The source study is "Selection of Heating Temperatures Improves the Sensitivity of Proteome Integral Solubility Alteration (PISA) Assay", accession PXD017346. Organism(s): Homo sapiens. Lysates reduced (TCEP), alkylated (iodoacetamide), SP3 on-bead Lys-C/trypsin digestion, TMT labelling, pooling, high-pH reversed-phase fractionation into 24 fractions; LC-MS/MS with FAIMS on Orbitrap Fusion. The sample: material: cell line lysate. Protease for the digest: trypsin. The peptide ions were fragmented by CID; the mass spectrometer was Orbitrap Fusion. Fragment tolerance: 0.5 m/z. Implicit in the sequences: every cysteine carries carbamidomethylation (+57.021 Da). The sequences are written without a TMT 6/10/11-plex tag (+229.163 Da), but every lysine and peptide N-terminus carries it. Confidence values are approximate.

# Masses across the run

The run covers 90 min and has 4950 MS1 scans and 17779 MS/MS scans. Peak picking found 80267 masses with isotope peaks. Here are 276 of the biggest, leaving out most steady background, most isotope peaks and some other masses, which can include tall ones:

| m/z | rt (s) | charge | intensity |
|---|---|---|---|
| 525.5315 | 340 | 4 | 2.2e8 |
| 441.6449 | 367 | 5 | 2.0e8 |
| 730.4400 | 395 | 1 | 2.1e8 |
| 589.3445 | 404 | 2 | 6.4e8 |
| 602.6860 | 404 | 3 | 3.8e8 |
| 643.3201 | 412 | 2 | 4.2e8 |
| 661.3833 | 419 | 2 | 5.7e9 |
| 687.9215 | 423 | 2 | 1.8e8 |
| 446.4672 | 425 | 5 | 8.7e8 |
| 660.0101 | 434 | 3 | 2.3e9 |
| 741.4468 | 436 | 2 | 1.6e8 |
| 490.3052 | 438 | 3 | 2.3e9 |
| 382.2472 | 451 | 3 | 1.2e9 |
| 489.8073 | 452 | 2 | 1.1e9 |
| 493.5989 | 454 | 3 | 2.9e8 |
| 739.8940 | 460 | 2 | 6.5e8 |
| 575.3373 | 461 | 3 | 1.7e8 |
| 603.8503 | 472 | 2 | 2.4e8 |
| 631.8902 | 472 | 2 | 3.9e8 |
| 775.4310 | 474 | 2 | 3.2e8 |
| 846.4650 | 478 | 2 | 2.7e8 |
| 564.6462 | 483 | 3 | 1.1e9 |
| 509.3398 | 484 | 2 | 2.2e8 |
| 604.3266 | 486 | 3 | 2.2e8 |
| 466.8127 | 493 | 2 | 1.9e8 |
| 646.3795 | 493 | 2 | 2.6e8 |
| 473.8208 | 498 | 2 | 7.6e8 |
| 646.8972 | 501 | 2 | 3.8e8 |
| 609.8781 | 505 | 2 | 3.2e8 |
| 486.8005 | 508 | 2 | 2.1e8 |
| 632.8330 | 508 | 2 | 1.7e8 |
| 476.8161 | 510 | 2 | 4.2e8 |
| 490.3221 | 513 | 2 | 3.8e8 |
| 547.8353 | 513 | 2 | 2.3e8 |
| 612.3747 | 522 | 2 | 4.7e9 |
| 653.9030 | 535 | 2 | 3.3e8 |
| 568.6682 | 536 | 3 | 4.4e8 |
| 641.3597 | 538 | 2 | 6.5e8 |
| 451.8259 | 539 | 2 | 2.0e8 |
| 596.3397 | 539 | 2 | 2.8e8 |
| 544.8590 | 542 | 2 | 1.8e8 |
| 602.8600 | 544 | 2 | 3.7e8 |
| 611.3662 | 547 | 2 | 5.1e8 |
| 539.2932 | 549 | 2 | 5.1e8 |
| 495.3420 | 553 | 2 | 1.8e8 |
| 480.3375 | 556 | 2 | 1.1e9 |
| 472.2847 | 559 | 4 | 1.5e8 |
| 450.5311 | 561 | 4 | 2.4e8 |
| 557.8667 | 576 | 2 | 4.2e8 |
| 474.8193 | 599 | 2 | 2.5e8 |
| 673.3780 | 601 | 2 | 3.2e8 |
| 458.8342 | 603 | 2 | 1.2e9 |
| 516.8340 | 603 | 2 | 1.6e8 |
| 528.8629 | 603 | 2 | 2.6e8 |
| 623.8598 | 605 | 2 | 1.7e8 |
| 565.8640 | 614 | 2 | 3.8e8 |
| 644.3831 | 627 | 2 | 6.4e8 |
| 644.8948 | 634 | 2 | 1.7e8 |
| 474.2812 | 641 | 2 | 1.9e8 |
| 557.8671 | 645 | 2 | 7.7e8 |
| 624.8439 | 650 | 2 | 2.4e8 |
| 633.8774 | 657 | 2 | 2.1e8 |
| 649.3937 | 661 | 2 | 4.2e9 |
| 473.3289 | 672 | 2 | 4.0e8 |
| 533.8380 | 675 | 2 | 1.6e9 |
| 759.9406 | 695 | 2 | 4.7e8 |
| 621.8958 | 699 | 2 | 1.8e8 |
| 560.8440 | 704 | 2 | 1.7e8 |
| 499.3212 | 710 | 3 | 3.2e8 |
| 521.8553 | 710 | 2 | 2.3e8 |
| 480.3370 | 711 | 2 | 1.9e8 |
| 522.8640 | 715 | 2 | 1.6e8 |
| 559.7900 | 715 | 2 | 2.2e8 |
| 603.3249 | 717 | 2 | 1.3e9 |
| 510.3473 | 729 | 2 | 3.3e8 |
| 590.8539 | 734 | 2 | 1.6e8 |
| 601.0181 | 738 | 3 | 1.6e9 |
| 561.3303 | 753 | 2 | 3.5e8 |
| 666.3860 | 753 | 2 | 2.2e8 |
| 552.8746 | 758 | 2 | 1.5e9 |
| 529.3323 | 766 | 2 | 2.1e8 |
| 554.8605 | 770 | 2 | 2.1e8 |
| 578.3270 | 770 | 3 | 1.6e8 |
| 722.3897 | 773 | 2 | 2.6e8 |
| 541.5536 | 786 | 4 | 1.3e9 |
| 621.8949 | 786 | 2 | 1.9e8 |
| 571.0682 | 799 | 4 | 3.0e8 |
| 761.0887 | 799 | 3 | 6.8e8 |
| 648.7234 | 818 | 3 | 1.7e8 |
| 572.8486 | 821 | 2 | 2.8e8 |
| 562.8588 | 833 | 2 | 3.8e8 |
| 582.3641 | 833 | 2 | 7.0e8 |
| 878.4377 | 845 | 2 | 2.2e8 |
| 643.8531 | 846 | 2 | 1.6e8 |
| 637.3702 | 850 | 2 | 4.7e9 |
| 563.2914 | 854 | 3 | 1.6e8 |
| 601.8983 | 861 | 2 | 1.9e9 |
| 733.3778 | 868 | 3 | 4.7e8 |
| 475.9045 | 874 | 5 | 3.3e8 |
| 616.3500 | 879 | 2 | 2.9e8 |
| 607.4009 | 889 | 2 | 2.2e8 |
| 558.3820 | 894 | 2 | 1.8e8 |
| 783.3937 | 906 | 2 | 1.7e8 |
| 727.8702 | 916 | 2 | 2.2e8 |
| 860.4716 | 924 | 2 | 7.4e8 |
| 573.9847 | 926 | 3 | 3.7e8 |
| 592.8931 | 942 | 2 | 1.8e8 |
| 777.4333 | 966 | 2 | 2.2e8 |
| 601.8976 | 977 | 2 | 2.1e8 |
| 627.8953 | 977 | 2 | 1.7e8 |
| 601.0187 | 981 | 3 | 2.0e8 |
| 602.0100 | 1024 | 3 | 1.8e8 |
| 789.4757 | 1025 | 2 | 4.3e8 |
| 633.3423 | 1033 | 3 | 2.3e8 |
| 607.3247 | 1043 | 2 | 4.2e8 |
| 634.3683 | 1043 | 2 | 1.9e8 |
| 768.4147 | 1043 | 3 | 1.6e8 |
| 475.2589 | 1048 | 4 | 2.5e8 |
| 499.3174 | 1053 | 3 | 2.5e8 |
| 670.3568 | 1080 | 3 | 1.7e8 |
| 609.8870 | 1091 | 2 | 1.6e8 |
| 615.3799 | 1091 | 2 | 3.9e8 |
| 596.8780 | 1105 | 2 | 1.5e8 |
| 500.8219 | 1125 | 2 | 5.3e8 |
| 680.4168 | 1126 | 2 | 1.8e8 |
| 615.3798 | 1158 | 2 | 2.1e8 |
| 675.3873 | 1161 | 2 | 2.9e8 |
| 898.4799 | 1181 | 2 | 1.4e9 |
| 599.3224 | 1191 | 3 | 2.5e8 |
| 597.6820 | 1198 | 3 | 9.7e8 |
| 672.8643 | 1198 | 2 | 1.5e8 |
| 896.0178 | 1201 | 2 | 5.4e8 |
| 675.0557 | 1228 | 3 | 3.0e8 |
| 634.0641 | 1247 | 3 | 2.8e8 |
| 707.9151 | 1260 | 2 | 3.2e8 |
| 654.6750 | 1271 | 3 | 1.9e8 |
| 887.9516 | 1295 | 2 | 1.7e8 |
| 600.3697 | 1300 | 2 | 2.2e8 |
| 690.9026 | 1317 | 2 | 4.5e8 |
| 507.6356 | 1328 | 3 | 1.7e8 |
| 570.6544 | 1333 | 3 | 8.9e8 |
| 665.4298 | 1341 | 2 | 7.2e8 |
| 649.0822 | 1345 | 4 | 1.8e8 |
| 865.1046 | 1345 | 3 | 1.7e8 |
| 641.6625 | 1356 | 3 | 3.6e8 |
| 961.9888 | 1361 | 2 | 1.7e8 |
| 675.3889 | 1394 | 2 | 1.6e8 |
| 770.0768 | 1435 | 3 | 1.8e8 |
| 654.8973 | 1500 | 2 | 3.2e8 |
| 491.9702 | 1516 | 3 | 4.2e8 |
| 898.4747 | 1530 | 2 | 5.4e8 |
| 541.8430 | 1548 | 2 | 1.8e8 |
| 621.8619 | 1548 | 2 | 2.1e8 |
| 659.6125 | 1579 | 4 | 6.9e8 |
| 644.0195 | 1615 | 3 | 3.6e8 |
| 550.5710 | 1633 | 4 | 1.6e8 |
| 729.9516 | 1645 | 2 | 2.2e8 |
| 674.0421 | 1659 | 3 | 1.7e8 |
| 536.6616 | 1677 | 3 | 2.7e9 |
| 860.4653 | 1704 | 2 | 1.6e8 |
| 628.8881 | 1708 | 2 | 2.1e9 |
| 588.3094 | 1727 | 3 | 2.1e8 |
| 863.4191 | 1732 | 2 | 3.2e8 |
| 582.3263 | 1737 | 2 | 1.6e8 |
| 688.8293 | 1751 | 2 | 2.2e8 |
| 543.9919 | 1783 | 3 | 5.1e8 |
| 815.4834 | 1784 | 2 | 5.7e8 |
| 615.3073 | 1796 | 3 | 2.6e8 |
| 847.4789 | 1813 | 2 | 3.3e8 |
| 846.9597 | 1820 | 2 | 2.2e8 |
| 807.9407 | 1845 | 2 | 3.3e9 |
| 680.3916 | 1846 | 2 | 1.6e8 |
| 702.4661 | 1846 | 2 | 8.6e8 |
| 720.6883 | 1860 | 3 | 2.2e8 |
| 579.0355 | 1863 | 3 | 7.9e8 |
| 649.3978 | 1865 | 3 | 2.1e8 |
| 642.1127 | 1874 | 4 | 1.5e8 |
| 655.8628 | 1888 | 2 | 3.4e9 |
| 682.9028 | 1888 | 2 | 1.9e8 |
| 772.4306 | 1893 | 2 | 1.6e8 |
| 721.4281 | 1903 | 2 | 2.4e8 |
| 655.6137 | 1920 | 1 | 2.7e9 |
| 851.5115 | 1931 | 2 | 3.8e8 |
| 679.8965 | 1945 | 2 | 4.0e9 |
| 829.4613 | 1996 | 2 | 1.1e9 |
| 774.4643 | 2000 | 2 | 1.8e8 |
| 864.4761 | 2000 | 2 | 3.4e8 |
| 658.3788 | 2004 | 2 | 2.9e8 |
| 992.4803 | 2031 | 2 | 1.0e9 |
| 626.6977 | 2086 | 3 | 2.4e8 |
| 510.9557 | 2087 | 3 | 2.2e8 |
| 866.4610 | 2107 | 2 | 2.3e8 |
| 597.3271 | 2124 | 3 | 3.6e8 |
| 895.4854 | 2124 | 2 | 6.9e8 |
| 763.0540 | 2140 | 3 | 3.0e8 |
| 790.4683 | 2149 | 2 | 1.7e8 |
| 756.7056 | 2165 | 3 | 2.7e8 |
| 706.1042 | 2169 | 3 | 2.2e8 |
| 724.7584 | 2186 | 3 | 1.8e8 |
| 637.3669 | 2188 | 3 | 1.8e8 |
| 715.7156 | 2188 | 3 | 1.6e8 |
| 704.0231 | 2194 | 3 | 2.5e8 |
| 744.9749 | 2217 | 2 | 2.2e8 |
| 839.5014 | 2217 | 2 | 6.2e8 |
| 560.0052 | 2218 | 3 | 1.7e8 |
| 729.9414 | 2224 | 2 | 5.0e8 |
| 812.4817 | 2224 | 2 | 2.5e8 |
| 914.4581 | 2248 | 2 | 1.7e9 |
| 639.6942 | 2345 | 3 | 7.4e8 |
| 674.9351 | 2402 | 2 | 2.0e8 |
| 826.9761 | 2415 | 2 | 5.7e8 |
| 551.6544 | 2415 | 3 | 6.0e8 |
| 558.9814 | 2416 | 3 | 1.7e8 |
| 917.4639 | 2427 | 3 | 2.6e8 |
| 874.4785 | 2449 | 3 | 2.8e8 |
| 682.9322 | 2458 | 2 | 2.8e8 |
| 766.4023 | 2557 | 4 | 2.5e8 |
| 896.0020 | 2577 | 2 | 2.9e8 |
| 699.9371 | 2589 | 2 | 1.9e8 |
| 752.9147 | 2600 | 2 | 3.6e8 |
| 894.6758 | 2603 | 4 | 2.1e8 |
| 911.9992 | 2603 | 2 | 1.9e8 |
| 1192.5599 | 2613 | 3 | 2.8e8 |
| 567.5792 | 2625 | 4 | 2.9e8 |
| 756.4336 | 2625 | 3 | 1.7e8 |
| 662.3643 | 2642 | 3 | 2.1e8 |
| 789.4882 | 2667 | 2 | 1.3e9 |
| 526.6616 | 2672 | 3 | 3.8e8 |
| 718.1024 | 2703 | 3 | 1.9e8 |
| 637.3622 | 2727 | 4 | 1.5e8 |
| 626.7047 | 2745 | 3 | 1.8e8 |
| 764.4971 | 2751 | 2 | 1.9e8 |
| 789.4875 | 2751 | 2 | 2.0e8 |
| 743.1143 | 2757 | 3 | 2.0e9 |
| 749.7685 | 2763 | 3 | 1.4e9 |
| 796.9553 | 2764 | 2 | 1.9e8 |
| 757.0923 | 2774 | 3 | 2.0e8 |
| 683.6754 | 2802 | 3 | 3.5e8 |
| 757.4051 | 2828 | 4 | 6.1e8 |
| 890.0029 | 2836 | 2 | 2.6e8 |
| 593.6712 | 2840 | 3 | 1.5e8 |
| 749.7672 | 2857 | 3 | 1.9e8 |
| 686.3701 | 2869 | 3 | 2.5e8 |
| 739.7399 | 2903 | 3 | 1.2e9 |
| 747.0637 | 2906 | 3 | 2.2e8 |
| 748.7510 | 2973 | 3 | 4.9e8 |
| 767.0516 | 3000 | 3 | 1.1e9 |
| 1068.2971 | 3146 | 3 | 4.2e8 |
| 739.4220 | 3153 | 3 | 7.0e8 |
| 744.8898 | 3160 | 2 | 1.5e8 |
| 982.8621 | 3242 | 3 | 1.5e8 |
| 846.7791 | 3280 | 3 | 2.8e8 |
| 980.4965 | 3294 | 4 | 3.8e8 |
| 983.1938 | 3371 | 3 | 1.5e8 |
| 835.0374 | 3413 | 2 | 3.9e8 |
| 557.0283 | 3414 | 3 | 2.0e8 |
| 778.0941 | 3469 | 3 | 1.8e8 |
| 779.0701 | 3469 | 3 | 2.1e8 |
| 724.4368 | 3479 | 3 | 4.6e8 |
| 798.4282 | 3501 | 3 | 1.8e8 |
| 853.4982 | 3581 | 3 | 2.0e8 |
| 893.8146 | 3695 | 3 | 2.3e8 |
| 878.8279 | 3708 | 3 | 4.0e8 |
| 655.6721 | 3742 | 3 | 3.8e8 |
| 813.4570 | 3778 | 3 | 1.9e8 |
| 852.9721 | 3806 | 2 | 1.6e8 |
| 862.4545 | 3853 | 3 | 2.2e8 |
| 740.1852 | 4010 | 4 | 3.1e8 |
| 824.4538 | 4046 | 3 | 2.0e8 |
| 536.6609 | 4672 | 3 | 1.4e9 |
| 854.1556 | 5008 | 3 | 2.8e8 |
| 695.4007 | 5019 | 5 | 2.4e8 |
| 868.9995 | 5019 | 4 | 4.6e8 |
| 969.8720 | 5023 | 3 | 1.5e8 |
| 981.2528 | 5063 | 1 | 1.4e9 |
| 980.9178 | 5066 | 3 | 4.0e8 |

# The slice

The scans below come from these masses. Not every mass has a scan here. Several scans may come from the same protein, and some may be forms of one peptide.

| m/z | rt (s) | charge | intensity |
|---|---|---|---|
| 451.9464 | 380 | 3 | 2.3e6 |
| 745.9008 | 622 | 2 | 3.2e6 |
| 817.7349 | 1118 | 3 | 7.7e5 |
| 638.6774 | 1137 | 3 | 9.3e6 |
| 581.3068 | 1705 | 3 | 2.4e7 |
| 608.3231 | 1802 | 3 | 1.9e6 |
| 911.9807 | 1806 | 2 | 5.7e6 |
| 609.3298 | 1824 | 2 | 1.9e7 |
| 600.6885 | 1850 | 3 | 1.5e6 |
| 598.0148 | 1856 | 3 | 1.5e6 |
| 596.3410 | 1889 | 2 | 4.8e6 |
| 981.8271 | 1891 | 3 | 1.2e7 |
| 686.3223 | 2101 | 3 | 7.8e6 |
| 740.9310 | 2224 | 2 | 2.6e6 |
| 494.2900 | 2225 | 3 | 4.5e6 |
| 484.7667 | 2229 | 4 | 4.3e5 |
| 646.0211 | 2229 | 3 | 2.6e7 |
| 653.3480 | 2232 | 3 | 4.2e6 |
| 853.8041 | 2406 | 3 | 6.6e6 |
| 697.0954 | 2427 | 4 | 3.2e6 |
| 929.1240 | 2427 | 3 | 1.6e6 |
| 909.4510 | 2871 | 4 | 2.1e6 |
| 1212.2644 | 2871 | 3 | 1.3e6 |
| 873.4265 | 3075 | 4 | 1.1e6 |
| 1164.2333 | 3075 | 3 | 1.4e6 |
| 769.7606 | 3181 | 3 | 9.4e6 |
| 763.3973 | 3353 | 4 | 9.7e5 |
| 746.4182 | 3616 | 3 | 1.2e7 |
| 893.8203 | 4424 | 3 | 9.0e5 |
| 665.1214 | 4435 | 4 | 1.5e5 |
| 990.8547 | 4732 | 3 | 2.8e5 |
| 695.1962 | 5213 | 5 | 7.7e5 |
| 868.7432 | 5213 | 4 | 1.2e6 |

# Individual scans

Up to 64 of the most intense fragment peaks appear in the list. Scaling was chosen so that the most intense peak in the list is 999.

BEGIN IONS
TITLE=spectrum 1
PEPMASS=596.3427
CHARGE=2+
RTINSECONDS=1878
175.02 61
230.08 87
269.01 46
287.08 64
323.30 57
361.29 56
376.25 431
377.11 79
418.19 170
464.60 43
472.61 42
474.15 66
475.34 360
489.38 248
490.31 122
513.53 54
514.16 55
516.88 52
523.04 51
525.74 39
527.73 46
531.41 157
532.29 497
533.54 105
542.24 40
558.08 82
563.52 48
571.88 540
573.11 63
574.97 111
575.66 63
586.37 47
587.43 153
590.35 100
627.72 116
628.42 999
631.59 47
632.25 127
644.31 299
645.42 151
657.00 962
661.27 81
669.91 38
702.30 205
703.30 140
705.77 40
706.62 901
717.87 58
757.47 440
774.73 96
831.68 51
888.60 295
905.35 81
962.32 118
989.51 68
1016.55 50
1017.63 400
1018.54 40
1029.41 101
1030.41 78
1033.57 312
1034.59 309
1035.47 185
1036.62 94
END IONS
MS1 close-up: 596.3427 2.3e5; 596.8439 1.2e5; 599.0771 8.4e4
Interpretation: GMLLLMER (99%)
From: MAU2 chromatid cohesion factor homolog (MAU2, Q9Y6X3)
Peak annotations: 757.47: b5, 1017.63: b7, 644.31: b4 or y5-NH3, 888.60: b6, 418.19: b2, 531.41: b3, 587.43: p-H2O(2+), 905.35: y7, 661.27: y5, 989.51: a7, 175.02: y1, 1018.54: b7 13C

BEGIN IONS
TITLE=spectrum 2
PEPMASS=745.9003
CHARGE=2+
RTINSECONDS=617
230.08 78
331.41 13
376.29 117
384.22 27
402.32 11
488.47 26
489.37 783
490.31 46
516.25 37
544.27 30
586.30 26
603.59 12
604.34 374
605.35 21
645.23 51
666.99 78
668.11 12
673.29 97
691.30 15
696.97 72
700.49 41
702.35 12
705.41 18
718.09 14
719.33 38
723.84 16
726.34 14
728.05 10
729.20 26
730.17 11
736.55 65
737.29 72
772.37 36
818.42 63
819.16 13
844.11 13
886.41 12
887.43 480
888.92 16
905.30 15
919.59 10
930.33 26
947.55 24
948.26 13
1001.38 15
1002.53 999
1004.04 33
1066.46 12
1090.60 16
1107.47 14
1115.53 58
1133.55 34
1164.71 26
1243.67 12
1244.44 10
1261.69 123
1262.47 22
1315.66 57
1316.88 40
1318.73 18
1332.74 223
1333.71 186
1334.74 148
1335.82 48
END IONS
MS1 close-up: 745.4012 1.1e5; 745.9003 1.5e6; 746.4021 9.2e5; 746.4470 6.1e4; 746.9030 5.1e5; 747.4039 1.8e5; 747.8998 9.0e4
Interpretation: PGCEVDDLK (99%)
From: Eukaryotic translation initiation factor 2 subunit 3 (EIF2S3, P41091) (or a close relative)
Peak annotations: 1002.53: b7, 489.37: y2, 887.43: b6, 604.34: y3, 376.29: y1, 673.29: b4, 818.42: y5, 1115.53: b8, 645.23: a4, 490.31: y2 13C, 719.33: y4, 516.25: a3, 772.37: b5, 544.27: b3, 384.22: b2, 586.30: y3-H2O, 1164.71: y8, 947.55: y6, 605.35: y3 13C

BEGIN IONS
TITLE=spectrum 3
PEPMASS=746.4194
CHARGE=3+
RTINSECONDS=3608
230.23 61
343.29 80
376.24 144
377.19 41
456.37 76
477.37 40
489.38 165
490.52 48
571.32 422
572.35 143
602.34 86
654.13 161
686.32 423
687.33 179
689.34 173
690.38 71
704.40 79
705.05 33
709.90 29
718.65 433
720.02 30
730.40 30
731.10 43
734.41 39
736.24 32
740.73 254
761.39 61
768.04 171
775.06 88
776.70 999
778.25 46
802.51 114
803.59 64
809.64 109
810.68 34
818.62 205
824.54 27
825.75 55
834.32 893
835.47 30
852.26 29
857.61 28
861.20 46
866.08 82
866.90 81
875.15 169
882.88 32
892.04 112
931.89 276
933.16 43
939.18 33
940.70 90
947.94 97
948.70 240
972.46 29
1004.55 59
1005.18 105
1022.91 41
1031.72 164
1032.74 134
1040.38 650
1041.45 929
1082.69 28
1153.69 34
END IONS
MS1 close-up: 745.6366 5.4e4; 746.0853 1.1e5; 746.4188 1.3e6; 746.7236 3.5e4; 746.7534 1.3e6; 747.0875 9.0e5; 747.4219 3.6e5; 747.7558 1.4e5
Interpretation: LLDDNGNIAEELSILK, carrying a sodium ion in place of a proton (+21.982 Da) at an undetermined site (90%)
From: Selenoprotein F (SELENOF, O60613)
Peak annotations: 776.70: y12(2+), 834.32: y13(2+), 718.65: b11(2+), 686.32: b4, 571.32: b3, 931.89: b15(2+), 740.73: p-H2O(3+), 818.62: b13(2+), 687.33: b4 13C, 689.34: y4, 875.15: b14(2+), 489.38: y2, 376.24: y1, 572.35: b3 13C, 802.51: y5, 809.64: b13-H2O(2+), 947.94: y15(2+), 775.06: b12(2+), 602.34: y3, 866.08: b14-H2O(2+), 343.29: b1, 456.37: b2, 690.38: y4 13C, 803.59: y5 13C, 490.52: y2 13C, 377.19: y1 13C, 1153.69: y8, 1082.69: y7

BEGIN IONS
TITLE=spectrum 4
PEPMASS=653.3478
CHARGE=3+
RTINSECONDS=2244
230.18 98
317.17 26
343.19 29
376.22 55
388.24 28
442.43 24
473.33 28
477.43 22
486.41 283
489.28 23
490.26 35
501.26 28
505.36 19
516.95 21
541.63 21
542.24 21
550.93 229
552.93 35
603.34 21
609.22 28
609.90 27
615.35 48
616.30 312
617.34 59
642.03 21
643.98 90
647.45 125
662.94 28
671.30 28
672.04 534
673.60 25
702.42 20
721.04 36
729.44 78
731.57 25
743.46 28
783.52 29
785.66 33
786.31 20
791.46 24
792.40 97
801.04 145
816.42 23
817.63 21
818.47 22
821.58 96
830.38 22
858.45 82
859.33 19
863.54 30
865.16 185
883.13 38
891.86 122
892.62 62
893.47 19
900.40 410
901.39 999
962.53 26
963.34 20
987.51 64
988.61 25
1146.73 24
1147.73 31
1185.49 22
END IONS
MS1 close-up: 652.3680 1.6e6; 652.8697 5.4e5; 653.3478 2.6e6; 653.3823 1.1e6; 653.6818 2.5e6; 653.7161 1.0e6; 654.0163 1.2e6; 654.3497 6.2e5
Interpretation: unidentified

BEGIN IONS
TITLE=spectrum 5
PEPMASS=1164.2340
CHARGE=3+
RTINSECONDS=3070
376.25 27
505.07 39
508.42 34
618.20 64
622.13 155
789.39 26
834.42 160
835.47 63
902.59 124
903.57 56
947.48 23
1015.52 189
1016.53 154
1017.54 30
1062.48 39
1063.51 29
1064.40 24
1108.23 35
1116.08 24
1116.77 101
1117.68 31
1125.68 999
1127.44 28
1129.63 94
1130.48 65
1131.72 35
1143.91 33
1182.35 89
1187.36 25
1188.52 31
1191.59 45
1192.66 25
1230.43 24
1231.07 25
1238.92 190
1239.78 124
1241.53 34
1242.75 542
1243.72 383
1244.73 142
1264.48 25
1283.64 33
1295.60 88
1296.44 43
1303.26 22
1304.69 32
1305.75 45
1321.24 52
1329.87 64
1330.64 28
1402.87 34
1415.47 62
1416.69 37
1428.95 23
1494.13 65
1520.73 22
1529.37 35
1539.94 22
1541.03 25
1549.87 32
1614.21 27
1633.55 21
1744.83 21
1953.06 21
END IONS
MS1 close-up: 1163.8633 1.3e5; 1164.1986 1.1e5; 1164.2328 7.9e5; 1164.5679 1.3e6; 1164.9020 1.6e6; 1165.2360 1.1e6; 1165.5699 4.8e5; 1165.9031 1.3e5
Interpretation: DSQQTLINIPSLNDSDSEIEDISEIESNR (99%)
From: Tight junction protein 2 (TJP2, Q9UDY2)
Peak annotations: 1242.75: b9, 1243.72: b9 13C, 1238.92: y22(2+), 1015.52: b7, 834.42: y7, 622.13: b9(2+), 1016.53: b7 13C, 902.59: b6, 1129.63: b8, 1295.60: y23(2+), 1130.48: b8 13C, 618.20: y5, 835.47: y7 13C, 903.57: b6 13C, 1191.59: y10, 1062.48: y9, 1304.69: y11, 1063.51: y9 13C, 376.25: y3, 789.39: b5, 1192.66: y10 13C, 1541.03: b12 13C, 1116.08: y20-H2O(2+), 947.48: y8, 1539.94: b12, 1520.73: y13, 1953.06: b16-H2O

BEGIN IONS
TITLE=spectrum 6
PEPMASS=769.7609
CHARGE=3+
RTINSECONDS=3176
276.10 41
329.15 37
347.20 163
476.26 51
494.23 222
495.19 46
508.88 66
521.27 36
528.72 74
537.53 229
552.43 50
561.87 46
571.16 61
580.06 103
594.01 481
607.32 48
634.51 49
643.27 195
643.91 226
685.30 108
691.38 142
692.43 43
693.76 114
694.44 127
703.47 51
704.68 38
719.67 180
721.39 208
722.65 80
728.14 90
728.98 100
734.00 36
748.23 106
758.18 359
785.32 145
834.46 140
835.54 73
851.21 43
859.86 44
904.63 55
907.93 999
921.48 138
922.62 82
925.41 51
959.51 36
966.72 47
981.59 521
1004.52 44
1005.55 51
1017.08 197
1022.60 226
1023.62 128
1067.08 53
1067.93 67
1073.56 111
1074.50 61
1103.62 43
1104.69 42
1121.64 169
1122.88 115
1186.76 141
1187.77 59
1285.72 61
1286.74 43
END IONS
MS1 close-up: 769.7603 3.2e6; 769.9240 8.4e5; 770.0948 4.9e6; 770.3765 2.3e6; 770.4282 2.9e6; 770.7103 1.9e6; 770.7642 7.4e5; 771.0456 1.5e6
Interpretation: QYGLGPNGGIVTSLNLFATR (99%)
From: GPN-loop GTPase 1 (GPN1, Q9HCN4)
Peak annotations: 907.93: b16(2+), 594.01: b10(2+), 537.53: b9(2+), 1022.60: y9, 494.23: y4, 721.39: y6, 643.27: b11(2+), 1121.64: y10, 347.20: y3, 691.38: b4, 1186.76: b10, 834.46: y7, 921.48: y8, 1023.62: y9 13C, 693.76: b12(2+), 1073.56: b9, 922.62: y8 13C, 835.54: y7 13C, 1074.50: b9 13C, 1285.72: b11, 1187.77: b10 13C, 1067.08: b19(2+), 476.26: y4-H2O, 703.47: y6-H2O, 1005.55: y9-NH3, 552.43: y10-H2O(2+), 634.51: b11-H2O(2+), 607.32: y5, 495.19: y4 13C, 1004.52: y9-H2O, 1286.74: b11 13C, 692.43: b4 13C, 1103.62: y10-H2O, 276.10: y2, 329.15: y3-H2O, 521.27: b2, 959.51: b7

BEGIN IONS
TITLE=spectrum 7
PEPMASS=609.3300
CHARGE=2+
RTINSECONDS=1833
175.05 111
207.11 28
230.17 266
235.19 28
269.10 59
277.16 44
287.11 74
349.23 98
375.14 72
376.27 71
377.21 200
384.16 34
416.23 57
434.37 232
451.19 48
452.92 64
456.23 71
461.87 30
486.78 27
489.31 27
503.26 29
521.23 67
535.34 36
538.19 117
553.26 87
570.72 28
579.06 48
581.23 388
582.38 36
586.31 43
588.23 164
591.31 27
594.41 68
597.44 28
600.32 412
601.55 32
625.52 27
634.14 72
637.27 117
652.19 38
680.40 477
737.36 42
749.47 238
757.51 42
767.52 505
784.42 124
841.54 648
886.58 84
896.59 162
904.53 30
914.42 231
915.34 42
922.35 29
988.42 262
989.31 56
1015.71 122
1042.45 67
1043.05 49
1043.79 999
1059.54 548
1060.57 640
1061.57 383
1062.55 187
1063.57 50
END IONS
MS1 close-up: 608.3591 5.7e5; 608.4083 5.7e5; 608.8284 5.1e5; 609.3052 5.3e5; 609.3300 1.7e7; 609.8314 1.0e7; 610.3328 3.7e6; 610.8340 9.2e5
Interpretation: FGFVSFER (99%)
From: Polyadenylate-binding protein 1 (PABPC1, P11940) (or a close relative)
Peak annotations: 841.54: y7, 767.52: b5, 680.40: b4, 600.32: p-H2O(2+), 581.23: b3, 749.47: b5-H2O, 434.37: b2, 914.42: b6, 377.21: b1, 896.59: b6-H2O, 784.42: y6, 637.27: y5, 538.19: y4, 175.05: y1, 349.23: a1, 553.26: a3, 886.58: a6, 287.11: y2-NH3, 521.23: y4-NH3, 416.23: b2-H2O, 451.19: y3, 915.34: b6 13C, 582.38: b3 13C

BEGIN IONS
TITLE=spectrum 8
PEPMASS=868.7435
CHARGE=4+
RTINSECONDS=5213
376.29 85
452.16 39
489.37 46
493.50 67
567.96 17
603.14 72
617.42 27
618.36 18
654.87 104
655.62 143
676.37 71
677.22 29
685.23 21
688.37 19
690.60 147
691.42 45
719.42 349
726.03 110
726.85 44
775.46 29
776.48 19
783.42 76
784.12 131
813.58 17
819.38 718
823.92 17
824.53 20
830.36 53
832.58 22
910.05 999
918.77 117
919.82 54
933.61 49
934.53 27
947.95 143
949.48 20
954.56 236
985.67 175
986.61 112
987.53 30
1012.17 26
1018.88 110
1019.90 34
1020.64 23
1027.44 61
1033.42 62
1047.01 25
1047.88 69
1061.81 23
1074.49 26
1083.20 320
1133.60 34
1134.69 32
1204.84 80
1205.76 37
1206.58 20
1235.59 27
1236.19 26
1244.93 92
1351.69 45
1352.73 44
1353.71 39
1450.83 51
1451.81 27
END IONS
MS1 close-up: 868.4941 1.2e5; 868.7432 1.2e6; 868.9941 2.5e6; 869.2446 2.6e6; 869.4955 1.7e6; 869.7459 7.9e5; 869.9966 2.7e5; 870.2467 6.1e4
Interpretation: EQYEQILAFVQGTVAEGAPIIPISAQLK (99%)
From: Eukaryotic translation initiation factor 2 subunit 3 (EIF2S3, P41091) (or a close relative)
Peak annotations: 819.38: y14(2+), 719.42: y12(2+), 985.67: y7, 690.60: y11(2+), 947.95: y17(2+), 918.77: b14(2+), 986.61: y7 13C, 726.03: b10(2+), 1018.88: b16(2+), 654.87: y10(2+), 376.29: y1, 1204.84: b8, 493.50: y7(2+), 1450.83: b10, 489.37: y2, 1351.69: b9, 1352.73: b9 13C, 1205.76: b8 13C, 1133.60: b7, 775.46: y5, 617.42: y3, 1451.81: b10 13C, 1020.64: b6

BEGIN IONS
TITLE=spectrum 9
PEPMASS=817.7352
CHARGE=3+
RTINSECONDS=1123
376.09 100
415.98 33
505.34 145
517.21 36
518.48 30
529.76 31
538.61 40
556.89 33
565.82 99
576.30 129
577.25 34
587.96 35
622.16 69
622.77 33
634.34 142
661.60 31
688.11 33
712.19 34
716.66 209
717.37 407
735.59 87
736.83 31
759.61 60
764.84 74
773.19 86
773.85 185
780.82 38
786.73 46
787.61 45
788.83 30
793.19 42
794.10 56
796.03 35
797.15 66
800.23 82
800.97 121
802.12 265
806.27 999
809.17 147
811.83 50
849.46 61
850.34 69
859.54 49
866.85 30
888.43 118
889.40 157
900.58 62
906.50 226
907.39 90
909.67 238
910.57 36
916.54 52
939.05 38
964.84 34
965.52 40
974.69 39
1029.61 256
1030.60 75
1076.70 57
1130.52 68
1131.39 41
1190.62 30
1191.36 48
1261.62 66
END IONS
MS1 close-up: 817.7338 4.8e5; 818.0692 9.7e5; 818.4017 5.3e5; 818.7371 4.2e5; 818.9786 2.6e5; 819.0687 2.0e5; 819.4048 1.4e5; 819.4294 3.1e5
Interpretation: CGEPQDLTMNGLGNTEEK (99%)
From: Zinc finger and BTB domain-containing protein 1 (ZBTB1, Q9Y2K1)
Peak annotations: 802.12: b13(2+), 1029.61: b7 or b17-H2O(2+), 909.67: b15(2+), 906.50: y6, 716.66: b11(2+), 773.85: b12(2+), 889.40: y6-NH3, 505.34: y2, 634.34: y3, 576.30: b3, 888.43: y6-H2O or a6, 376.09: y1, 565.82: b8(2+), 907.39: y6 13C, 735.59: y4, 1130.52: b8, 1261.62: b9, 849.46: y5, 1076.70: y8, 916.54: b6, 1131.39: b8 13C, 577.25: b3 13C, 661.60: y10(2+), 1190.62: y9

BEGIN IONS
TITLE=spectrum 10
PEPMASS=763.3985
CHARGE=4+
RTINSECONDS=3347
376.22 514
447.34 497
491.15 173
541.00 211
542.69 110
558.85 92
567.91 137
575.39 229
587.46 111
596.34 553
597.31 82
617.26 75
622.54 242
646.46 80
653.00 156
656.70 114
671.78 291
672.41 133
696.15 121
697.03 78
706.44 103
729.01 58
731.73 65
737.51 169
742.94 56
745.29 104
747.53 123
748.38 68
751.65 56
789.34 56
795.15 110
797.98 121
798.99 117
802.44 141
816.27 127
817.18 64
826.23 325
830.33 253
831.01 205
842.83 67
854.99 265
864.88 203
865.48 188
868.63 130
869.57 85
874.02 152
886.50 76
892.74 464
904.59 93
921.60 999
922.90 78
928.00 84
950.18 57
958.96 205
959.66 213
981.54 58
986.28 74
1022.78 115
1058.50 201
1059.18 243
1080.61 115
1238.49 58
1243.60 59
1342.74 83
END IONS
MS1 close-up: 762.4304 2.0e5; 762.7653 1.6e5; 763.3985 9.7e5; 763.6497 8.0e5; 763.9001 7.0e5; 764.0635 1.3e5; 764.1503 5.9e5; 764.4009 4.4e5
Interpretation: AIQPDNIVYVMDASIGQACEAQAK (99%)
From: Signal recognition particle subunit SRP54 (SRP54, P61011)
Peak annotations: 921.60: b15-H2O(2+), 596.34: y9(2+), 376.22: y1, 447.34: y2, 854.99: y14(2+), 830.33: b13(2+), 622.54: b9(2+) or b4-NH3, 575.39: y3, 958.96: b16(2+), 1058.50: b18(2+), 737.51: b5-NH3 or b11(2+), 653.00: y10(2+), 874.02: b14(2+), 567.91: y8(2+), 868.63: b6, 1080.61: b8, 795.15: b12(2+), 904.59: y15(2+), 869.57: b6 13C, 1342.74: b10, 646.46: y4, 986.28: y16(2+), 731.73: y12(2+), 1243.60: b9, 1238.49: b21(2+), 981.54: b7, 950.18: b16-H2O(2+), 789.34: y13(2+)

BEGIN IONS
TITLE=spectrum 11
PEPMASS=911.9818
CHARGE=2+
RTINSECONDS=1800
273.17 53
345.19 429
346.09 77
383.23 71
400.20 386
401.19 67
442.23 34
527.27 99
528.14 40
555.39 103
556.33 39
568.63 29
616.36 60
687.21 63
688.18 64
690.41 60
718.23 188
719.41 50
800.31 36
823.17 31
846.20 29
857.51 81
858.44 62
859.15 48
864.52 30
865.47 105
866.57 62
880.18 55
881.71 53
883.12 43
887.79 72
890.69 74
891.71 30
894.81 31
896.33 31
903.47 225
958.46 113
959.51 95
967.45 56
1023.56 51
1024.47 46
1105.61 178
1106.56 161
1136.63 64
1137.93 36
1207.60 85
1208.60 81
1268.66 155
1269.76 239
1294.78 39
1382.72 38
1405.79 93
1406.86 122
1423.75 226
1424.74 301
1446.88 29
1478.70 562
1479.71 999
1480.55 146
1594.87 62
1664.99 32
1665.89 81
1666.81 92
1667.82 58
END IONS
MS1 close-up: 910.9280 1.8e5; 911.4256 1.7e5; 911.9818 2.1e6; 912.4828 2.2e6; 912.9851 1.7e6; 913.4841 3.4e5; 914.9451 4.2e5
Interpretation: DPIYFTGLASEPGAR (99%)
From: Sortilin (SORT1, Q99523)
Peak annotations: 1478.70: y14, 345.19: b1, 400.20: y4, 1423.75: b11, 718.23: b4, 1105.61: y11, 1268.66: y12, 958.46: y10, 865.47: b5, 555.39: b3, 527.27: a3, 1405.79: b11-H2O, 1207.60: b9, 1208.60: b9 13C, 857.51: y9, 383.23: y4-NH3, 401.19: y4 13C, 1136.63: b8, 687.21: y7, 866.57: b5 13C, 690.41: a4, 616.36: y6, 1023.56: b7, 719.41: b4 13C, 556.33: b3 13C, 1294.78: b10, 800.31: y8, 442.23: b2

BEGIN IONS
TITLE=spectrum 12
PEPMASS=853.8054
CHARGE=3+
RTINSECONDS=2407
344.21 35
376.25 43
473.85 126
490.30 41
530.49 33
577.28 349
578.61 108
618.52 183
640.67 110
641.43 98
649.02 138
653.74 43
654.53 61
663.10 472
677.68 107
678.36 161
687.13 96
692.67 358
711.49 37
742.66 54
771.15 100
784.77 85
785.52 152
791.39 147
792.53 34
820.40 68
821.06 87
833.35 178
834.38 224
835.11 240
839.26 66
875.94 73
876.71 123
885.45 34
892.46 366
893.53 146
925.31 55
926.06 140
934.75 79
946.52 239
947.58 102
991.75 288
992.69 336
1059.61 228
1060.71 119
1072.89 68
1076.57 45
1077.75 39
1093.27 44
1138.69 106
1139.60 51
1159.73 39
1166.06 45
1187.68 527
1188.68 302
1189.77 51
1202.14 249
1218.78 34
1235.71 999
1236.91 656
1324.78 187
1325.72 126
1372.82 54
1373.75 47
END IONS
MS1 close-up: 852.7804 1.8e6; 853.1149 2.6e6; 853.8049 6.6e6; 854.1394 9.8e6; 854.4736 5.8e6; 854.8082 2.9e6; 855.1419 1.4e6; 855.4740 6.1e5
Interpretation: WTTSQLLQHPFVTVDSNK (99%)
From: STE20-like serine/threonine-protein kinase (SLK, Q9H2G2)
Peak annotations: 1235.71: y9, 1236.91: y9 13C, 1187.68: b8, 663.10: b9(2+), 892.46: y6, 692.67: y4, 577.28: y3, 1188.68: b8 13C, 991.75: y7, 946.52: b6, 1059.61: b7, 834.38: b12(2+), 1324.78: b9, 618.52: y9(2+) or b3, 833.35: b5, 791.39: y5, 893.53: y6 13C, 473.85: b6(2+), 1325.72: b9 13C, 1060.71: b7 13C, 1138.69: y8, 947.58: b6 13C, 687.13: y10(2+), 784.77: b11(2+), 934.75: b14(2+), 875.94: b13-H2O(2+), 1072.89: y17(2+), 1372.82: y10, 1139.60: y8 13C, 1373.75: y10 13C, 376.25: y1, 490.30: y2, 1159.73: a8, 711.49: b10(2+), 792.53: y5 13C

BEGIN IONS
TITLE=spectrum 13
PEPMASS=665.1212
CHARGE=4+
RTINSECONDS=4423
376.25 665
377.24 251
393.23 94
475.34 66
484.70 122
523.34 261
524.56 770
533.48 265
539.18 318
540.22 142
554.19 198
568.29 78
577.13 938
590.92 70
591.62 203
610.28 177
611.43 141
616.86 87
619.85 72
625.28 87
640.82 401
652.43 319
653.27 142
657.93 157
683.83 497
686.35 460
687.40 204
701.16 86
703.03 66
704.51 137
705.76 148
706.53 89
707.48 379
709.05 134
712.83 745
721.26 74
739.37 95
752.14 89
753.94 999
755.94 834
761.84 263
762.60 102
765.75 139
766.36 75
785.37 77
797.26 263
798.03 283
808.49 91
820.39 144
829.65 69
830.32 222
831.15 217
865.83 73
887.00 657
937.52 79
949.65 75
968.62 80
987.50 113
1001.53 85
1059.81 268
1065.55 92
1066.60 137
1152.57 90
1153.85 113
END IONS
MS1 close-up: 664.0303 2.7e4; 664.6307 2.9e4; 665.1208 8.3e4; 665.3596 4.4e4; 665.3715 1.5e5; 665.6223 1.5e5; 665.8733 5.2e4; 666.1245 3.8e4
Interpretation: FPDYLTVSPPIGDLQVFYK (90%)
From: Arginine--tRNA ligase, cytoplasmic (RARS1, P54136)
Peak annotations: 376.25: y1, 686.35: y3, 539.18: y2, 797.26: y12(2+), 687.40: y3 13C, 540.22: y2 13C, 393.23: y4(2+), 1065.55: b7, 1152.57: b8, 625.28: b9(2+), 785.37: y4

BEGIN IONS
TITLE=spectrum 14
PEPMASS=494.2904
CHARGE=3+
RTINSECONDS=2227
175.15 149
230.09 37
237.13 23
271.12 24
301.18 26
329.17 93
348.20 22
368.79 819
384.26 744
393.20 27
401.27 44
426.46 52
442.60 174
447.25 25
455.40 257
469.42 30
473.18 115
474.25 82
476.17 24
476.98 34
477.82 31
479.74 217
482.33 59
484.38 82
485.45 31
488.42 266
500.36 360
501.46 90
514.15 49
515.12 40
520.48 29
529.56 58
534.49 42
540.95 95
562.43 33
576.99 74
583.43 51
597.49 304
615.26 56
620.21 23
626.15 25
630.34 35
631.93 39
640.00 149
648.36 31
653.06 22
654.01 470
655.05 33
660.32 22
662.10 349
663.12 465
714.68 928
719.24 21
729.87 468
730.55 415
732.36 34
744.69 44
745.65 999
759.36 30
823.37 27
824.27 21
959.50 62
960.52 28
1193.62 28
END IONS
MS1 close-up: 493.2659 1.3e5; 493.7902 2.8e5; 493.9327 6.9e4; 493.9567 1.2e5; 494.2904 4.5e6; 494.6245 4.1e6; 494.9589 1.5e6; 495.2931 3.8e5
Interpretation: VLSTDVDVILR with a sodium ion in place of a proton (+21.982 Da); the site is not settled (90%)
From: Palmitoyl-protein thioesterase ABHD10, mitochondrial (ABHD10, Q9NUJ1)
Peak annotations: 714.68: y6, 384.26: b5(2+), 654.01: b10(2+), 500.36: y4, 597.49: b9(2+), 488.42: p-H2O(3+), 442.60: b2, 175.15: y1, 540.95: b8(2+), 329.17: b1, 576.99: y10(2+), 529.56: b3, 426.46: y7(2+), 401.27: y3, 630.34: b4, 476.98: y8(2+), 520.48: y9(2+), 1193.62: b9, 301.18: a1

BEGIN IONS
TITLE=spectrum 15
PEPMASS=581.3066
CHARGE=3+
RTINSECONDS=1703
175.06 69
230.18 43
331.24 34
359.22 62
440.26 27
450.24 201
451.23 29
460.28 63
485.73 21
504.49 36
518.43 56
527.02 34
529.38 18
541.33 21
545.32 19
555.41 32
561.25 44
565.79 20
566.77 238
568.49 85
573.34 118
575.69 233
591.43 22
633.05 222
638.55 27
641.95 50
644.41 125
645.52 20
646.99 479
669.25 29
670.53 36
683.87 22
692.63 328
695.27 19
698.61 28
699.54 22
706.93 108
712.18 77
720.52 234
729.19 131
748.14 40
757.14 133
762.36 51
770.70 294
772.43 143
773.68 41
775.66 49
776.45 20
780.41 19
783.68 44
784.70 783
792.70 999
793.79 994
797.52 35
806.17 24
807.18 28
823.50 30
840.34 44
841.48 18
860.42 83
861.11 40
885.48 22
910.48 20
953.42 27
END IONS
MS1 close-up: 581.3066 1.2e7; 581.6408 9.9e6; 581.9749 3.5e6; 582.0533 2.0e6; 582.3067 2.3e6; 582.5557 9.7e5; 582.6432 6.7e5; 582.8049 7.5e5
Interpretation: ETLAQLQQEFQR, carrying a sodium ion in place of a proton (+21.982 Da) at an undetermined site (90%)
From: Prefoldin subunit 6 (PFDN6, O15212)
Peak annotations: 784.70: b11(2+), 646.99: b9(2+), 692.63: y11(2+), 720.52: b10(2+), 575.69: p-H2O(3+), 633.05: y10-H2O(2+), 450.24: y3, 772.43: b5, 729.19: y5, 644.41: b4, 573.34: b3, 175.06: y1, 460.28: b2, 359.22: b1, 641.95: y10(2+), 840.34: y6-NH3, 331.24: a1, 555.41: b3-H2O, 451.23: y3 13C, 953.42: y7-NH3, 885.48: b6, 485.73: y7(2+), 645.52: b4 13C, 545.32: a3, 841.48: y6-NH3 13C

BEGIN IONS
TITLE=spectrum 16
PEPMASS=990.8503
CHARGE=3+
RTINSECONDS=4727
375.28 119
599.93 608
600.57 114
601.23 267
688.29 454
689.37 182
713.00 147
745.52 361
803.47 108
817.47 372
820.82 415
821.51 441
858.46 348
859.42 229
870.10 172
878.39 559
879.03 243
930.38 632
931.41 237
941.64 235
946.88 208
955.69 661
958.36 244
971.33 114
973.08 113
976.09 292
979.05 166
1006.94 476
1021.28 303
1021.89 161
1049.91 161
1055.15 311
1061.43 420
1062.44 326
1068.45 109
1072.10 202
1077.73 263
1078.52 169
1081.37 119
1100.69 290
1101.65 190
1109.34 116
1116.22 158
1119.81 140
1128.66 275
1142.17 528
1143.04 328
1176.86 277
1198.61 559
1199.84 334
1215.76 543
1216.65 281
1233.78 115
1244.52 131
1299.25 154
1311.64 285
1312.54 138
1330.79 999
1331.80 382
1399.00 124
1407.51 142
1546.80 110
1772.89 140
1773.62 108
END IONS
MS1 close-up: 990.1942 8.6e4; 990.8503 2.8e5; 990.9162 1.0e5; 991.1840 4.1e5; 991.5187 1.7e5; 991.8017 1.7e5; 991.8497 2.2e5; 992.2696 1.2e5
Interpretation: ITGMLLEIDN[Deamidated]SELLHMLESPESLR (98%)
From: Polyadenylate-binding protein 1 (PABPC1, P11940) (or a close relative)
Peak annotations: 1330.79: b10, 955.69: b15(2+), 930.38: y8, 599.93: y10(2+), 1198.61: y10, 878.39: y15(2+), 1215.76: b9, 1142.17: b18(2+), 688.29: y6, 1061.43: y9, 820.82: y14(2+), 1331.80: b10 13C, 817.47: y7, 745.52: b5, 858.46: b6, 1062.44: y9 13C, 1021.28: b16(2+), 1100.69: b8, 1311.64: y11, 1216.65: b9 13C, 1176.86: b19-H2O(2+), 601.23: y5, 1077.73: b17(2+), 931.41: y8 13C, 859.42: b6 13C, 1101.65: b8 13C, 689.37: y6 13C, 713.00: y12(2+), 1772.89: b14, 1312.54: y11 13C, 1399.00: b23(2+), 375.28: y3, 1546.80: b12

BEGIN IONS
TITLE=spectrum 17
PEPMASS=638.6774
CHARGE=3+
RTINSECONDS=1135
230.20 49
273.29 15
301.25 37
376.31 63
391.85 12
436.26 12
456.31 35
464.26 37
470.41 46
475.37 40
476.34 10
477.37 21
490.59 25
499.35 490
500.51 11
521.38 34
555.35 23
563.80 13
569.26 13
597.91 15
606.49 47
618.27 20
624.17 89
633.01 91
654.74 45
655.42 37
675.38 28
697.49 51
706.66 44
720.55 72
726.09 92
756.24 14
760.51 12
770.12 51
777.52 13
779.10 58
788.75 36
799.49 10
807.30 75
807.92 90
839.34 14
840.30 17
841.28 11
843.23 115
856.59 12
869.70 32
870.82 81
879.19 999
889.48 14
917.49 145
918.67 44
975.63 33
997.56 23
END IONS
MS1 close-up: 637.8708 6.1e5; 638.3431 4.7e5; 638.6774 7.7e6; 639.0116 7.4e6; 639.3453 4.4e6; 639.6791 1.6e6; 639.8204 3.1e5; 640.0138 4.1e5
Interpretation: not identified

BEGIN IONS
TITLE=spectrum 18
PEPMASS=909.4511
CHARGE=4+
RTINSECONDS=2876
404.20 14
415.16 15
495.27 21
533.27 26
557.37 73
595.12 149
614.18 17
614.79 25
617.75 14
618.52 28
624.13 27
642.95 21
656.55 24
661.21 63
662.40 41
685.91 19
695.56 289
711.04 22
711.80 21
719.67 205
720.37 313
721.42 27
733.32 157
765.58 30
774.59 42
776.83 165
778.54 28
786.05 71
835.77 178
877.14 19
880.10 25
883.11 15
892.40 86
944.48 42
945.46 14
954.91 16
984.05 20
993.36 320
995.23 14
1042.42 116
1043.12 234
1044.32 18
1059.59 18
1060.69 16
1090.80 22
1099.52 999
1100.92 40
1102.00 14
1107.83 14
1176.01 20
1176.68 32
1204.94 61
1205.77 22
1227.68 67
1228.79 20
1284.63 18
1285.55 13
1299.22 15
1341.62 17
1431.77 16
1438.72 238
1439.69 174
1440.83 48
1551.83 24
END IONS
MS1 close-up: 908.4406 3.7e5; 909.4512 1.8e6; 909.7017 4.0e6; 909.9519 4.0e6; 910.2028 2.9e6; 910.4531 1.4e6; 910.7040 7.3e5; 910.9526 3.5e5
Interpretation: DNPHFENGETSIVISDVLPGGPADGLLQENDR (99%)
From: Tight junction protein 2 (TJP2, Q9UDY2)
Peak annotations: 1099.52: b18(2+), 993.36: b16(2+), 1438.72: y14, 719.67: y14(2+), 835.77: b13(2+), 776.83: y15(2+) or b12-H2O(2+), 1042.42: b17(2+) or y9-NH3, 892.40: b14(2+), 786.05: b12(2+), 1227.68: y11, 661.21: y5, 1204.94: b21(2+), 944.48: y8, 774.59: y6, 533.27: y4, 642.95: y12(2+), 1228.79: y11 13C, 945.46: y8 13C

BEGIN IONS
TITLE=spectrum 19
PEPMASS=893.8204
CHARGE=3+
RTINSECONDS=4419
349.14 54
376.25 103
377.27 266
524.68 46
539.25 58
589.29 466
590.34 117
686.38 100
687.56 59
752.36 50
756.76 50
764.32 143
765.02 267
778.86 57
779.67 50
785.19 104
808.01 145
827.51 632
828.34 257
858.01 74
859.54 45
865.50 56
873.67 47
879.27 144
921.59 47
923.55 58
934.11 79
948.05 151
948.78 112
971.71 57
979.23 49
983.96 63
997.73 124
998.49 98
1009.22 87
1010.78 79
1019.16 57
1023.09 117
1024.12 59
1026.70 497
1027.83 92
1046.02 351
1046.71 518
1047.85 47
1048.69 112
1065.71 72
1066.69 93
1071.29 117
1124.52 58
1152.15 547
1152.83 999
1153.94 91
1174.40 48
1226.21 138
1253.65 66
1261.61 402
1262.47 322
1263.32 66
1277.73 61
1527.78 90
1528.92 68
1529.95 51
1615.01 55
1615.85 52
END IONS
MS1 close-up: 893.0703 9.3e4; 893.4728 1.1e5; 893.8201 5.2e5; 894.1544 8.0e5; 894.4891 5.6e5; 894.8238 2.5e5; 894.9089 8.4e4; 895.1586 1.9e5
Compared with scan 13, the neutral mass is about 21.98 Da heavier. Shared peaks include scan 13's b7, y1, y2, y3 and y4. Shifted by that mass, divided by the ion's charge: scan 13's y12(2+) to 808.01.
Interpretation: FPDYLTVSPPIGDLQVFYK with a sodium ion in place of a proton (+21.982 Da) (unlocalised) (90%)
From: Arginine--tRNA ligase, cytoplasmic (RARS1, P54136)
Peak annotations: 827.51: b13(2+), 1152.15: y18(2+), 1026.70: y6, 589.29: b3, 1046.02: y16(2+), 377.27: b1, 948.05: b15(2+), 808.01: y12(2+), 764.32: y11(2+), 997.73: b16(2+), 1071.29: b17(2+), 590.34: b3 13C, 785.19: y4, 376.25: y1, 686.38: y3, 1027.83: y6 13C, 1527.78: y11, 1065.71: b7, 1528.92: y11 13C, 687.56: y3 13C, 539.25: y2, 865.50: b5, 1615.01: y12, 349.14: a1, 1615.85: y12 13C, 752.36: b4

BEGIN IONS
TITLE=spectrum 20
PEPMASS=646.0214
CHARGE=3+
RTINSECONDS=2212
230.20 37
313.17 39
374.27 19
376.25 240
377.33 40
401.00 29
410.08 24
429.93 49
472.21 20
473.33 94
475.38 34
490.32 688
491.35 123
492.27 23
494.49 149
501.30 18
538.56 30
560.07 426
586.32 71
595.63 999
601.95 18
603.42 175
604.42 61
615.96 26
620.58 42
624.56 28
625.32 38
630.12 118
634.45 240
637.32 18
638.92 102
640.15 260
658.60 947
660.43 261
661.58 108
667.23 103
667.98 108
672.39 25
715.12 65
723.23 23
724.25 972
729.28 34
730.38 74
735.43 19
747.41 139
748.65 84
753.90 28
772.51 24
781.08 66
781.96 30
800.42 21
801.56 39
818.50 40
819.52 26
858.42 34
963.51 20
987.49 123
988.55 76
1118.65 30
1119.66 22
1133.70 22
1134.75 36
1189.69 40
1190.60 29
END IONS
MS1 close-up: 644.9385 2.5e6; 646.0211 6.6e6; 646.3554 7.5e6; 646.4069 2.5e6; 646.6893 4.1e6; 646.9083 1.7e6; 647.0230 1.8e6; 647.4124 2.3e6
Interpretation: SAIDLEEMASGLNK (99%)
From: Signal recognition particle subunit SRP54 (SRP54, P61011)
Peak annotations: 595.63: b9(2+), 724.25: b12(2+), 658.60: b11-H2O(2+), 490.32: y2, 560.07: b8(2+), 660.43: y4, 640.15: p-H2O(3+), 376.25: y1, 603.42: y3, 494.49: b7(2+), 747.41: y5, 491.35: y2 13C, 987.49: b7, 661.58: y4 13C, 667.23: b11(2+), 638.92: b10(2+), 473.33: a3 or y2-NH3, 988.55: b7 13C, 730.38: y5-NH3, 377.33: y1 13C, 818.50: y6, 475.38: y7(2+), 858.42: b6, 1118.65: b8, 819.52: y6 13C, 1119.66: b8 13C, 800.42: y6-H2O, 501.30: b3

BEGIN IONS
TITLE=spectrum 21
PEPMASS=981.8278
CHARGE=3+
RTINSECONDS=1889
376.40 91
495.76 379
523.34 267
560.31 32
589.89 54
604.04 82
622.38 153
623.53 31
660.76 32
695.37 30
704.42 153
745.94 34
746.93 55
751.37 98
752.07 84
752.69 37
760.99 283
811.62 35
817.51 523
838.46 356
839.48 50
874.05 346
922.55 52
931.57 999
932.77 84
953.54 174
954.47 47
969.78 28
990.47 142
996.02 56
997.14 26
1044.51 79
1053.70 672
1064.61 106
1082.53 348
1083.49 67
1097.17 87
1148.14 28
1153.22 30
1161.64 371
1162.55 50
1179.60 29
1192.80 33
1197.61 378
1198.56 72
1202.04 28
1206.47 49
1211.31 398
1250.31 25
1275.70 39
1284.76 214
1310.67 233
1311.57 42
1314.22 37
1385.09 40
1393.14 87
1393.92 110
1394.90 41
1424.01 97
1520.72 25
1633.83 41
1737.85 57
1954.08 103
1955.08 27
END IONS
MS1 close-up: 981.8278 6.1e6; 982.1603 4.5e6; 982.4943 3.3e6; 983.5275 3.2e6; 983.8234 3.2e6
Interpretation: SSRPSMDSEGGSLLLDEDSEVFK (99%)
From: PDZ and LIM domain protein 2 (PDLIM2, Q96JY6)
Peak annotations: 931.57: b16(2+), 1053.70: b18(2+), 817.51: b14(2+), 1211.31: b21(2+), 495.76: b7(2+), 1197.61: y8, 1161.64: b20(2+), 838.46: y5, 1082.53: y7, 874.05: b15(2+), 760.99: b13(2+), 523.34: y2, 1310.67: y9, 1284.76: b22(2+), 953.54: y6, 622.38: y3, 704.42: b12(2+), 990.47: b7, 1064.61: y7-H2O, 1954.08: y16, 751.37: y4, 376.40: y1 or y4(2+), 1097.17: b19(2+), 752.07: b13-H2O(2+), 604.04: b9(2+), 1044.51: b18-H2O(2+), 1198.56: y8 13C, 1083.49: y7 13C, 1737.85: y14, 996.02: b17(2+), 922.55: b16-H2O(2+), 839.48: y5 13C, 1206.47: b9, 954.47: y6 13C, 1311.57: y9 13C, 1633.83: b14, 1275.70: b22-H2O(2+), 1314.22: y22(2+), 1192.80: y20(2+), 560.31: b3, 660.76: b11(2+), 623.53: y3 13C, 695.37: b12-H2O(2+), 1179.60: y8-H2O, 1202.04: b21-H2O(2+), 1955.08: y16 13C, 1520.72: b13

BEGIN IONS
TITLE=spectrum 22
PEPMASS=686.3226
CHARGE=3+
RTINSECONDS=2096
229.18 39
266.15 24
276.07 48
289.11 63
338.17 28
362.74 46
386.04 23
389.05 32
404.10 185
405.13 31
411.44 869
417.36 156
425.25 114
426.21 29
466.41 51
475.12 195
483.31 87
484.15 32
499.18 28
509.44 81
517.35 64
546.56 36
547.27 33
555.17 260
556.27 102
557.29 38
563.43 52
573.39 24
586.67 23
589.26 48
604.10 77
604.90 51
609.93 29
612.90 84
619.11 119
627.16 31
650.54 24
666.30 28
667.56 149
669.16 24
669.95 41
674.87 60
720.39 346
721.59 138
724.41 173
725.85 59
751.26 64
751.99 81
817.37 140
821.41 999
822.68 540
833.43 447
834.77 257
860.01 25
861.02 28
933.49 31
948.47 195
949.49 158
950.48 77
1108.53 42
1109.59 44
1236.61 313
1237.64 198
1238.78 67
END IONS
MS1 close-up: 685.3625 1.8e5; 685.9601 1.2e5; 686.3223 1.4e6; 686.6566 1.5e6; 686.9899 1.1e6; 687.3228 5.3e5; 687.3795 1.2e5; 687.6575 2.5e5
Interpretation: MDLMIDCQPPAMSYR (99%)
From: Integrator complex subunit 9 (INTS9, Q9NV88)
Peak annotations: 821.41: y7, 411.44: y7(2+), 833.43: b5, 720.39: b4, 1236.61: b8, 555.17: y9(2+) or b7(2+), 1237.64: b8 13C, 948.47: b6, 475.12: y8(2+), 724.41: y6, 417.36: b5(2+), 667.56: b9(2+), 817.37: b12(2+), 619.11: b8(2+), 425.25: y3, 556.27: y4, 612.90: y10(2+), 725.85: y12-H2O(2+), 589.26: b3, 362.74: y6(2+), 1109.59: y9, 1108.53: b7, 557.29: y4 13C, 426.21: y3 13C, 609.93: b8-H2O(2+), 338.17: y2

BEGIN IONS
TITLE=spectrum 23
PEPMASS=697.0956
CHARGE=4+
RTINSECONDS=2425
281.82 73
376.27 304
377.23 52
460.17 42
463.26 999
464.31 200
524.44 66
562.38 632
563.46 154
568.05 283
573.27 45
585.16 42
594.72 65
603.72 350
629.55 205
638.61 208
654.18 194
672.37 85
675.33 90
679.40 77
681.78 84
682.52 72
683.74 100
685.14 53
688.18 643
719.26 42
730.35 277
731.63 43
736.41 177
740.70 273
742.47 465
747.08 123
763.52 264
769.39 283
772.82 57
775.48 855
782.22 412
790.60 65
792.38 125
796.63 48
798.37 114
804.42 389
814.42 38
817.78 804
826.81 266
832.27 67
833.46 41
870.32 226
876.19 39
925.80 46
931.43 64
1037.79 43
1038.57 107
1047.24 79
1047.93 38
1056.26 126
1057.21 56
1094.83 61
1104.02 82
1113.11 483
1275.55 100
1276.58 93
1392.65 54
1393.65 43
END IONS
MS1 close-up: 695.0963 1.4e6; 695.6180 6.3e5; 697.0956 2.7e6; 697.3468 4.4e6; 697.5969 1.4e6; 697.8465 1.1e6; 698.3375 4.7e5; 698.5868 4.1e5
Interpretation: WYYFDDSSVSTASEDQIVSK (99%)
From: Ubiquitin carboxyl-terminal hydrolase 15 (USP15, Q9Y4E8)
Peak annotations: 463.26: y2, 562.38: y3, 742.47: b3, 603.72: y9(2+) or b7(2+), 376.27: y1, 568.05: y8(2+), 740.70: b10(2+), 826.81: b12(2+), 870.32: b13(2+), 464.31: y2 13C, 654.18: y10(2+), 563.46: y3 13C, 1056.26: b16(2+), 747.08: y12(2+), 1275.55: b8-H2O, 1276.58: b8-H2O 13C, 675.33: y4, 1104.02: y18(2+), 281.82: y3(2+), 524.44: y7(2+), 790.60: y13(2+), 1392.65: b9, 377.23: y1 13C

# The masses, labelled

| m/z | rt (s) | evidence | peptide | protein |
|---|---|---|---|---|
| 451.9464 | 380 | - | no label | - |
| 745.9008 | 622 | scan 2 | PGCEVDDLK | EIF2S3 (or a close relative) |
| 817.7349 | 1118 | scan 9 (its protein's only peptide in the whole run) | CGEPQDLTMNGLGNTEEK | ZBTB1 (rests on one peptide) |
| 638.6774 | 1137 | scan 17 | no label | - |
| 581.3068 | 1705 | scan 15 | ETLAQLQQEFQR and a sodium ion in place of a proton (+21.982 Da), position not fixed by the fragments | PFDN6 |
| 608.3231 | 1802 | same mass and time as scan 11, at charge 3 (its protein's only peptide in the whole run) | DPIYFTGLASEPGAR | SORT1 (rests on one peptide) |
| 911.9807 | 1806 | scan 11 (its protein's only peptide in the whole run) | DPIYFTGLASEPGAR | SORT1 (rests on one peptide) |
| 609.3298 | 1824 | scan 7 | FGFVSFER | PABPC1 (or a close relative) |
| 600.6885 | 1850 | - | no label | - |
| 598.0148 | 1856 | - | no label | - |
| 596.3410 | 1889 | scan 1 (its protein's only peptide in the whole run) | GMLLLMER | MAU2 (rests on one peptide) |
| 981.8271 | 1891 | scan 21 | SSRPSMDSEGGSLLLDEDSEVFK | PDLIM2 |
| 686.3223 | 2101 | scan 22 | MDLMIDCQPPAMSYR | INTS9 |
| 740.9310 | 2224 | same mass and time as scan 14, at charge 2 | VLSTDVDVILR with a sodium ion in place of a proton (+21.982 Da) (unlocalised) | ABHD10 |
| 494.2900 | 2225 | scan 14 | VLSTDVDVILR + a sodium ion in place of a proton (+21.982 Da) (site open) | ABHD10 |
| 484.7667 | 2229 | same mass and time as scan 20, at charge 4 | SAIDLEEMASGLNK | SRP54 |
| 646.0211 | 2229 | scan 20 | SAIDLEEMASGLNK | SRP54 |
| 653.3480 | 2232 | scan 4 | no label | - |
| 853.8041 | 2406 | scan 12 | WTTSQLLQHPFVTVDSNK | SLK |
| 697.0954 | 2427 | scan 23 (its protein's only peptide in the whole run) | WYYFDDSSVSTASEDQIVSK | USP15 (rests on one peptide) |
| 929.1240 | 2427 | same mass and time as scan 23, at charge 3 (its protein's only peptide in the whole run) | WYYFDDSSVSTASEDQIVSK | USP15 (rests on one peptide) |
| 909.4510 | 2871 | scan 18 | DNPHFENGETSIVISDVLPGGPADGLLQENDR | TJP2 |
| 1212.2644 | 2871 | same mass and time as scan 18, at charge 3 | DNPHFENGETSIVISDVLPGGPADGLLQENDR | TJP2 |
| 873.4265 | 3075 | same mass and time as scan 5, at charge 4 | DSQQTLINIPSLNDSDSEIEDISEIESNR | TJP2 |
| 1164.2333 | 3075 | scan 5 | DSQQTLINIPSLNDSDSEIEDISEIESNR | TJP2 |
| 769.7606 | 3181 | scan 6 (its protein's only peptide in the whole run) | QYGLGPNGGIVTSLNLFATR | GPN1 (rests on one peptide) |
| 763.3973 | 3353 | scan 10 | AIQPDNIVYVMDASIGQACEAQAK | SRP54 |
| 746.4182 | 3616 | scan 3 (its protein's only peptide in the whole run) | LLDDNGNIAEELSILK, carrying a sodium ion in place of a proton (+21.982 Da) at an undetermined site | SELENOF (rests on one peptide) |
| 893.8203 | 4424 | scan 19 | FPDYLTVSPPIGDLQVFYK + a sodium ion in place of a proton (+21.982 Da) (site open) | RARS1 |
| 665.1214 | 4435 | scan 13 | FPDYLTVSPPIGDLQVFYK | RARS1 |
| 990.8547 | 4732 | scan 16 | ITGMLLEIDN[Deamidated]SELLHMLESPESLR | PABPC1 (or a close relative) |
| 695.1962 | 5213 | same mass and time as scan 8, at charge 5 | EQYEQILAFVQGTVAEGAPIIPISAQLK | EIF2S3 (or a close relative) |
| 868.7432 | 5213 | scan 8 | EQYEQILAFVQGTVAEGAPIIPISAQLK | EIF2S3 (or a close relative) |

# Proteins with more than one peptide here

- Scans 2 and 8: 2 peptides of Eukaryotic translation initiation factor 2 subunit 3 (EIF2S3, P41091). These scans cover residues 202-229 and 267-275 of its 472 residues. Each could also come from a close relative.
- Scans 5 and 18: 2 peptides of Tight junction protein 2 (TJP2, Q9UDY2). These scans cover residues 53-84 and 384-412 of its 1190 residues.
- Scans 7 and 16: 2 peptides of Polyadenylate-binding protein 1 (PABPC1, P11940). These scans cover residues 233-240 and 581-604 of its 636 residues. Each could also come from a close relative.
- Scans 10 and 20: 2 peptides of Signal recognition particle subunit SRP54 (SRP54, P61011). These scans cover residues 58-71 and 211-234 of its 504 residues.